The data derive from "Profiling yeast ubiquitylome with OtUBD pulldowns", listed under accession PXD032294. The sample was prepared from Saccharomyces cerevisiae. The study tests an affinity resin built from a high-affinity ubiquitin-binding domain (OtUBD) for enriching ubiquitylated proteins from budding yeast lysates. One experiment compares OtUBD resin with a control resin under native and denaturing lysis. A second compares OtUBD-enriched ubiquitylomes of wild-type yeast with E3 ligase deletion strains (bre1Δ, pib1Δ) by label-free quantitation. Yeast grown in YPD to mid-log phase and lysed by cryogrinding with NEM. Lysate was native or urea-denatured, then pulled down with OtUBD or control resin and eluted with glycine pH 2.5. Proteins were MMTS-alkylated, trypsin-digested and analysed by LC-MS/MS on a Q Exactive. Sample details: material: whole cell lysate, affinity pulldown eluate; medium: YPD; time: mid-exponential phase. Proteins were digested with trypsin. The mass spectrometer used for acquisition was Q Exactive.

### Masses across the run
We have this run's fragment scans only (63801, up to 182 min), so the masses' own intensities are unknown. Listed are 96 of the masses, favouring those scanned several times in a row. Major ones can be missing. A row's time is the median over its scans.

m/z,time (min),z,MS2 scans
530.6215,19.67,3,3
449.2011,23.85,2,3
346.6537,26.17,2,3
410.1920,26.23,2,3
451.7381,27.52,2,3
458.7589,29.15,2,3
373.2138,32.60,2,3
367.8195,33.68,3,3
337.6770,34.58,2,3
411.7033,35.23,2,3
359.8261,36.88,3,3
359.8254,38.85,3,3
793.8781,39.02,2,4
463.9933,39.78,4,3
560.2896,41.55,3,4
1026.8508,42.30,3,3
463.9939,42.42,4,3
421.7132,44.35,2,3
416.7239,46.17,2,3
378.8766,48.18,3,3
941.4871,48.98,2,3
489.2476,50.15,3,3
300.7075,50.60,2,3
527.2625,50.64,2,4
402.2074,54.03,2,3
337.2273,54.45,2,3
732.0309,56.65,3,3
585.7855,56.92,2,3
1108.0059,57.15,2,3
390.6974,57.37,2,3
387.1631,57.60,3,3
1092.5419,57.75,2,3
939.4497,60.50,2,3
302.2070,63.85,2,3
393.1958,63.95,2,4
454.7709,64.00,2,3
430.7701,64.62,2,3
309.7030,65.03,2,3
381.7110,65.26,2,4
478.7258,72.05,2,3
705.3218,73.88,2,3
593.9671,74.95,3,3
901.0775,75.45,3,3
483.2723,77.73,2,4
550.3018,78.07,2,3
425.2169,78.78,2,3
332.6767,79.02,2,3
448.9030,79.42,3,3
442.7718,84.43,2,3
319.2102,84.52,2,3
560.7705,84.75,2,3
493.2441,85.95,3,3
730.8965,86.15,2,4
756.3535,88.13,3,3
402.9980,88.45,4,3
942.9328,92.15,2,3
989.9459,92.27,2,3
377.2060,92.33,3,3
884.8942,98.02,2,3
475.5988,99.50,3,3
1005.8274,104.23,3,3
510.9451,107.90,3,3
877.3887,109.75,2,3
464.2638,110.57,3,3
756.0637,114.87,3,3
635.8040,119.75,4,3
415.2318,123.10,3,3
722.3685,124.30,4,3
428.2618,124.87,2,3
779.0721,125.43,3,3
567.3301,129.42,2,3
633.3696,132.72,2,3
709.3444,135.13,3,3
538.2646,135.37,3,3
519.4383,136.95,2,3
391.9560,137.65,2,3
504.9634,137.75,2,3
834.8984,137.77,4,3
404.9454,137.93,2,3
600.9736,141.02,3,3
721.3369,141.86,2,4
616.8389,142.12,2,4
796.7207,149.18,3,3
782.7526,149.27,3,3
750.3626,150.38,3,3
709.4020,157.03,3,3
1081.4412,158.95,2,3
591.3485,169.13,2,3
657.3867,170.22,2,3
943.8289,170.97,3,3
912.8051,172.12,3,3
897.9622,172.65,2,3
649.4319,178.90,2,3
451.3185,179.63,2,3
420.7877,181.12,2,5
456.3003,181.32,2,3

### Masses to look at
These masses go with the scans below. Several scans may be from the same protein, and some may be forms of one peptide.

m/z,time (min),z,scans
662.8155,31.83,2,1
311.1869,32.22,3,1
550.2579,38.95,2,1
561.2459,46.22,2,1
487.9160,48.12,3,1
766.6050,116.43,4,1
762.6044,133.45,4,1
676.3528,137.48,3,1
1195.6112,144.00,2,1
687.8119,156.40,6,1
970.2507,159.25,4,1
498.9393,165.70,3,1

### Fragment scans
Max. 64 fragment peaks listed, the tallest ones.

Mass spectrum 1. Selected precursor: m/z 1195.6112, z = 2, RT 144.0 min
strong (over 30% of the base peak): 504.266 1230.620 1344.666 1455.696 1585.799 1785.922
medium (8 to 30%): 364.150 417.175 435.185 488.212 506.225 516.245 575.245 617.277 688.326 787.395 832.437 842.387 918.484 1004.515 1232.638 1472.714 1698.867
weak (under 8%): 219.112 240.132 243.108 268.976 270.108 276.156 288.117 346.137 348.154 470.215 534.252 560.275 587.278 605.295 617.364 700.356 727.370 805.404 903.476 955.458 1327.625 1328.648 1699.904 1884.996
Assignments:
int FA: 219.112
int QN: 243.108
b3-H2O: 270.108
y2: 276.156
b3: 288.117
int SEF-H2O: 346.137
int EFA: 348.154
int SEF: 364.150
b4-H2O: 417.175
b4: 435.185
b5-H2O: 488.212
y4: 504.266
b5: 506.225
b6-H2O: 587.278
b6: 605.295
b8-H2O: 787.395
b8: 805.404
y7: 832.437
y8: 903.476
b9: 918.484
y9: 1004.515
y11: 1230.620
y12-NH3: 1327.625
y12: 1344.666
y13-NH3: 1455.696
y13: 1472.714
y14: 1585.799
y15: 1698.867
y16: 1785.922
y17: 1884.996
Top candidate: ASEFAVSLLQNPETASQIDIEK - 99%
Protein: Clathrin heavy chain (CHC1, P22137)

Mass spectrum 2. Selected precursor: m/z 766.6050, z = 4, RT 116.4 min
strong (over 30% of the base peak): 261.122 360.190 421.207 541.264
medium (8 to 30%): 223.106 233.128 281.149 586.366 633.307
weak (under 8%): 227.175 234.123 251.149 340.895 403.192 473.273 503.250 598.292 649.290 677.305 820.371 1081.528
Assignments:
y2: 223.106
b4: 360.190
y4-H2O: 403.192
y4: 421.207
b14+++: 503.250
b12++: 649.290
Top candidate: KSGSNEEHKDGQPLM[Oxidation]LMNSAMNVQPTGF - 20% / KSGSNEEHKDGQPLMLM[Oxidation]NSAMNVQPTGF - 20% / KSGSNEEHKDGQPLMLMNSAM[Oxidation]NVQPTGF - 20% / none of these - 40%
The doubt is over which residue is modified.
Protein: Clathrin heavy chain (CHC1, P22137), if the peptide is right

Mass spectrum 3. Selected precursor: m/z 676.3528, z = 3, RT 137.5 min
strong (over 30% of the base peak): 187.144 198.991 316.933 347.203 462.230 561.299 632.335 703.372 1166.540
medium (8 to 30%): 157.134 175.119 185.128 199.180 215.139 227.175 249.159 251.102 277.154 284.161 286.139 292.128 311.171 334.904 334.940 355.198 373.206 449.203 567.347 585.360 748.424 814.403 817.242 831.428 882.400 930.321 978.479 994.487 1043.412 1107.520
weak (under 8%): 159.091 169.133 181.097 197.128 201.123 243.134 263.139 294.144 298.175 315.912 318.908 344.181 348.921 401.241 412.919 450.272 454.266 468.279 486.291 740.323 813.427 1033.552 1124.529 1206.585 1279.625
Assignments:
a2: 157.134
y1: 175.119
b2: 185.128
int TL-CO: 187.144
int TL-H2O: 197.128
int TL: 215.139
int YL-CO: 249.159
int VY: 263.139
int YL: 277.154
int LGD: 286.139
int YQ: 292.128
y3: 347.203
b4-H2O: 355.198
b4: 373.206
int STLV: 401.241
int YLGD: 449.203
y4: 462.230
b5-H2O: 468.279
b5: 486.291
y5: 561.299
b6-H2O: 567.347
b6: 585.360
y6: 632.335
y7: 703.372
b7: 748.424
y8-H2O: 813.427
y8-NH3: 814.403
y8: 831.428
y9: 994.487
b10: 1033.552
y11: 1166.540
y12: 1279.625
Top candidate: LASTLVYLGDYQAAVDTAR - 99%
Protein: Clathrin heavy chain (CHC1, P22137)

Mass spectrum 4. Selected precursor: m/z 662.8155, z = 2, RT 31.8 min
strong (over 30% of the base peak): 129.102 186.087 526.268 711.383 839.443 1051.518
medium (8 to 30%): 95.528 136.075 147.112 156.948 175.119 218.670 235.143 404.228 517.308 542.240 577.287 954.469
Assignments:
y1: 175.119
int QG: 186.087
y3: 404.228
y4: 517.308
y9++: 526.268
y6: 711.383
y7: 839.443
y8: 954.469
y9: 1051.518
Top candidate: GDTPDQGHLQTR - 99%
Protein: Clathrin heavy chain (CHC1, P22137)

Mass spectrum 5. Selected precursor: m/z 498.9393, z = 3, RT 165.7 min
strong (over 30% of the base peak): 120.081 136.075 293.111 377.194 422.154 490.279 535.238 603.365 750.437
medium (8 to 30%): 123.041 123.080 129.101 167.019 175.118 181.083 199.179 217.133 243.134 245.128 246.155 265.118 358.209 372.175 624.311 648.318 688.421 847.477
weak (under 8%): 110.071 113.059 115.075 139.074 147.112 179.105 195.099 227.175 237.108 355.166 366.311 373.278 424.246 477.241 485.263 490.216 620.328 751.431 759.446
Assignments:
imm F: 120.081
imm Y: 136.075
y1: 175.118
int LI-CO: 199.179
int PF-CO: 217.133
int LI: 227.175
int EL: 243.134
int PF: 245.128
y2: 246.155
a2: 265.118
b2: 293.111
int IPF: 358.209
int EEL: 372.175
y3: 377.194
b3: 422.154
y7++: 424.246
y4: 490.279
b4: 535.238
y5: 603.365
a5: 620.328
b5: 648.318
y6: 750.437
y7: 847.477
Top candidate: YEELIPFLLMAR - 99%
Protein: Clathrin heavy chain (CHC1, P22137)

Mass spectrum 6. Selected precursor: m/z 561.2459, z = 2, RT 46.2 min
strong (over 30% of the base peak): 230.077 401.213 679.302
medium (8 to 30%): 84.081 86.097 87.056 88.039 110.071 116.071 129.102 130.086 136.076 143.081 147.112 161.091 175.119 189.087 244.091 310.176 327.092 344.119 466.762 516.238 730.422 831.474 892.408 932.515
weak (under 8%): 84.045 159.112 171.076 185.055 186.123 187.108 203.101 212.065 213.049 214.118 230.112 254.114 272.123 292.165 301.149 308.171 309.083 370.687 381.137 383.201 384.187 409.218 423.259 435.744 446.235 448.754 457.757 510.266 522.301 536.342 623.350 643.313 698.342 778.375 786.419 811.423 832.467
Assignments:
imm E-H2O: 84.045
imm N: 87.056
a1: 88.039
imm Y: 136.076
y1: 175.119
int NV-CO: 186.123
b2-H2O: 212.065
b2-NH3: 213.049
int NV: 214.118
b2: 230.077
b3-NH3: 327.092
b3: 344.119
y3-H2O: 383.201
y3-NH3: 384.187
y3: 401.213
y4: 516.238
y5: 679.302
y6: 778.375
y7: 892.408
Top candidate: DNNVYDPER - 99%
Protein: Clathrin heavy chain (CHC1, P22137)
Looks chimeric with: STTTGHLIYK/2 at m/z 560.80, with y1 147.112, b2 189.087, y2 310.176, y3 423.259, y4 536.342, b7 698.342, y6 730.422, b8 811.423, y7 831.474, y8 932.515

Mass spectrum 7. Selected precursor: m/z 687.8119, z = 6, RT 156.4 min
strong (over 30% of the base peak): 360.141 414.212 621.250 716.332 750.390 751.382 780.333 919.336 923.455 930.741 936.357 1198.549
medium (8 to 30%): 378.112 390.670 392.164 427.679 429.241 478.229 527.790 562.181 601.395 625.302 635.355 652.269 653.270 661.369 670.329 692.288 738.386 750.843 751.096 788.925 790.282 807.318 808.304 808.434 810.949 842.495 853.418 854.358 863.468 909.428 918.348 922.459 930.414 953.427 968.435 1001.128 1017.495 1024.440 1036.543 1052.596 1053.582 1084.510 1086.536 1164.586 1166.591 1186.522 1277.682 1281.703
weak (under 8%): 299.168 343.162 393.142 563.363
Assignments:
b3: 343.162
int PLC[Methylthio]: 360.141
y6++: 390.670
int DNY: 393.142
b5: 621.250
b6: 692.288
y6-CH4SO: 716.332
y6: 780.333
b7-NH3: 790.282
b7: 807.318
b8-H2O: 918.348
b8-NH3: 919.336
y22+++: 930.414
y22+++ 13C: 930.741
b8: 936.357
y9: 1186.522
Top candidate: LDNYDADEIAPLC[Methylthio]IEHDLKEEAFEIYDKHEM[Oxidation]YGK isolated at M+3 - 60% / none of these - 40%
Protein: Clathrin heavy chain (CHC1, P22137), if the peptide is right

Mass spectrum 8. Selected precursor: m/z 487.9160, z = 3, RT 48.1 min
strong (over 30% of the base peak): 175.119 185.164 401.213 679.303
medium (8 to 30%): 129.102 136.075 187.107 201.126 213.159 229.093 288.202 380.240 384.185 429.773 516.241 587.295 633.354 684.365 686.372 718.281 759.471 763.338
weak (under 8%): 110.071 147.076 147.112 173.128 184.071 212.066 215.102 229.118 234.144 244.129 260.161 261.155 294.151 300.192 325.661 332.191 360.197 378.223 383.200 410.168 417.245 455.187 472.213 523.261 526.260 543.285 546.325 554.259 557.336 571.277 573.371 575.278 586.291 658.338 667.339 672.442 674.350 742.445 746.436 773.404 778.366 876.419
Against scan 6, this peptide measures about 340.25 Da heavier. Recurring here: scan 6's y1, y3, y4, y5 and y6. Shifted by that mass: scan 6's b3 to 684.365 (b6 here).
Assignments:
imm Y: 136.075
y1: 175.119
a2: 185.164
b2: 213.159
int NN: 229.093
int KD: 244.129
y3-H2O: 383.200
y3-NH3: 384.185
y3: 401.213
int KDNN: 472.213
y4: 516.241
b10-NH3++: 571.277
b6-NH3: 667.339
y5: 679.303
b6: 684.365
y6: 778.366
Top candidate: IVKDNNVYDPER - 99%
Protein: Clathrin heavy chain (CHC1, P22137)

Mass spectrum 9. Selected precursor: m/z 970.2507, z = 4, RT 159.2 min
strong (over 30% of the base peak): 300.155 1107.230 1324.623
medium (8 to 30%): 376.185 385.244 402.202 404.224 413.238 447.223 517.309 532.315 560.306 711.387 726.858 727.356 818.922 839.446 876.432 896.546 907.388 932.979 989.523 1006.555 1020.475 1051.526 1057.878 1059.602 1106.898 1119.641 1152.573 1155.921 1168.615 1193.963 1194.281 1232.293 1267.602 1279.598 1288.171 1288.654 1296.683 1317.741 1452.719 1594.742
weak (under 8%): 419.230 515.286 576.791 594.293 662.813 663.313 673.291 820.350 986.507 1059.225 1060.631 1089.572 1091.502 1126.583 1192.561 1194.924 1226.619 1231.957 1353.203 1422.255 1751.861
Against scan 4, this peptide measures about 2553.36 Da heavier. Recurring here: scan 4's y3, y4, y6, y7 and y9.
Assignments:
b3: 300.155
int DLF: 376.185
a4: 385.244
y3: 404.224
b4: 413.238
int ADLF: 447.223
y4: 517.309
a5: 532.315
b5: 560.306
y10++: 576.791
y12++: 662.813
y12++ 13C: 663.313
y6: 711.387
y13++: 726.858
y13++ 13C: 727.356
y15++: 818.922
y7: 839.446
y16++: 876.432
y17++: 932.979
y18++: 989.523
y9: 1051.526
y29+++: 1057.878
y20++: 1089.572
y30+++: 1106.898
y30+++ 13C: 1107.230
y10: 1152.573
y31+++: 1155.921
y22++: 1168.615
y33+++: 1231.957
y33+++ 13C: 1232.293
y11: 1267.602
y24++: 1296.683
y12: 1324.623
y25++: 1353.203
y13: 1452.719
y16: 1751.861
Top candidate: IADLFFSQNHIQQGTSLLLDALKGDTPDQGHLQTR - 99%
Protein: Clathrin heavy chain (CHC1, P22137)

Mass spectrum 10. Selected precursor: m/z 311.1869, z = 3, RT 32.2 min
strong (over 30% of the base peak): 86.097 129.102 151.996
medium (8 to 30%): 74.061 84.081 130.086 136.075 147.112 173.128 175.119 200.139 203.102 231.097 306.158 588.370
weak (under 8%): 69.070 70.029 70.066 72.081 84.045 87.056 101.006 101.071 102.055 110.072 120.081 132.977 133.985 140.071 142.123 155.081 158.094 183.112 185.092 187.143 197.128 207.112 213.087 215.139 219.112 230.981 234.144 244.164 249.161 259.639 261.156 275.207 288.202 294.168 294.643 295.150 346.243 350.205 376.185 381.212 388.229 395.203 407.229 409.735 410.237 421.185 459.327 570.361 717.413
Assignments:
y1++: 74.061
imm E-H2O: 84.045
imm K-NH3: 84.081
imm L/I: 86.097
imm E: 102.055
y1-H2O: 129.102
y1-NH3: 130.086
y1: 147.112
a2: 187.143
b2-H2O: 197.128
b2: 215.139
y2: 275.207
y3: 346.243
y6-H2O++: 350.205
y7++: 409.735
y4: 459.327
y5-H2O: 570.361
y5: 588.370
y6: 717.413
Top candidate: ITEELAKK - 99%
Protein: Clathrin heavy chain (CHC1, P22137)

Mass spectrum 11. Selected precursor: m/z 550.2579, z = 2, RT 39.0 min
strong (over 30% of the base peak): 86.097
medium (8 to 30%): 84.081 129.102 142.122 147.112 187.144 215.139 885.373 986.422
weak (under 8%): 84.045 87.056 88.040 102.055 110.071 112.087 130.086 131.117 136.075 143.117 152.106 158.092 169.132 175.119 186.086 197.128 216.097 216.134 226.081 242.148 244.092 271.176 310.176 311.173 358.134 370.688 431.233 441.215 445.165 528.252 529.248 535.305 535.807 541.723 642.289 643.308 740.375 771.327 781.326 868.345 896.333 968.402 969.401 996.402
Assignments:
imm E-H2O: 84.045
imm K-NH3: 84.081
imm L/I: 86.097
imm N: 87.056
imm E: 102.055
y1-H2O: 129.102
y1-NH3: 130.086
imm Y: 136.075
y1: 147.112
a2: 187.144
b2-H2O: 197.128
b2: 215.139
int TN: 216.097
int NE-H2O: 226.081
int NE: 244.092
y2: 310.176
b3-H2O: 311.173
int NEN: 358.134
y3: 441.215
int NENS: 445.165
y4: 528.252
y5: 642.289
y6: 771.327
y7-NH3: 868.345
y7: 885.373
y8-H2O: 968.402
y8-NH3: 969.401
y8: 986.422
Top candidate: ITNENSMYK - 99%
Protein: Clathrin heavy chain (CHC1, P22137)

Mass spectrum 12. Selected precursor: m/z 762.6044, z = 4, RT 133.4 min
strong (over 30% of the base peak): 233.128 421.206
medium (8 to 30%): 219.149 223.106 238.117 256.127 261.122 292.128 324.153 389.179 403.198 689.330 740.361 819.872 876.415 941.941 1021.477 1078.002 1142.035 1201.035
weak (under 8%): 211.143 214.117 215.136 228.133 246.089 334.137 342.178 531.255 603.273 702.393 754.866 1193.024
Assignments:
int PL: 211.143
int NV: 214.117
y2: 223.106
int VQ: 228.133
int MN: 246.089
b3-NH3: 256.127
y3: 324.153
b4-H2O: 342.178
y4-H2O: 403.198
y4: 421.206
y5-H2O: 531.255
b6: 603.273
b15++: 819.872
b16++: 876.415
b17++: 941.941
b20++: 1078.002
Top candidate: KSGSNEEHKDGQPLMLMNSAMNVQPTGF - 90%
Protein: Clathrin heavy chain (CHC1, P22137)

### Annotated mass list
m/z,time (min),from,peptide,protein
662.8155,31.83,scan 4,GDTPDQGHLQTR,CHC1
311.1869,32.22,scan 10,ITEELAKK,CHC1
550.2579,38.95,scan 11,ITNENSMYK,CHC1
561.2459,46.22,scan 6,DNNVYDPER,CHC1
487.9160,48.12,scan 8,IVKDNNVYDPER,CHC1
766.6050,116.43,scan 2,KSGSNEEHKDGQPLM[Oxidation]LMNSAMNVQPTGF (only a guess),"CHC1, if the peptide is right"
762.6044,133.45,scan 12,KSGSNEEHKDGQPLMLMNSAMNVQPTGF,CHC1
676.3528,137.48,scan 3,LASTLVYLGDYQAAVDTAR,CHC1
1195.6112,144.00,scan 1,ASEFAVSLLQNPETASQIDIEK,CHC1
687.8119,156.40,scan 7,LDNYDADEIAPLC[Methylthio]IEHDLKEEAFEIYDKHEM[Oxidation]YGK isolated at M+3 (uncertain),"CHC1, if the peptide is right"
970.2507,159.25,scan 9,IADLFFSQNHIQQGTSLLLDALKGDTPDQGHLQTR,CHC1
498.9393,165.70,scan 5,YEELIPFLLMAR,CHC1

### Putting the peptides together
- Scans 1, 3, 4, 5, 6, 8, 9, 10, 11 and 12: 10 peptides of Clathrin heavy chain (CHC1, P22137). These scans cover residues 533-589, 753-764, 939-947, 1156-1167, 1233-1251 and 1619-1653 of its 1653 residues. Scans 2 and 7 may belong here too.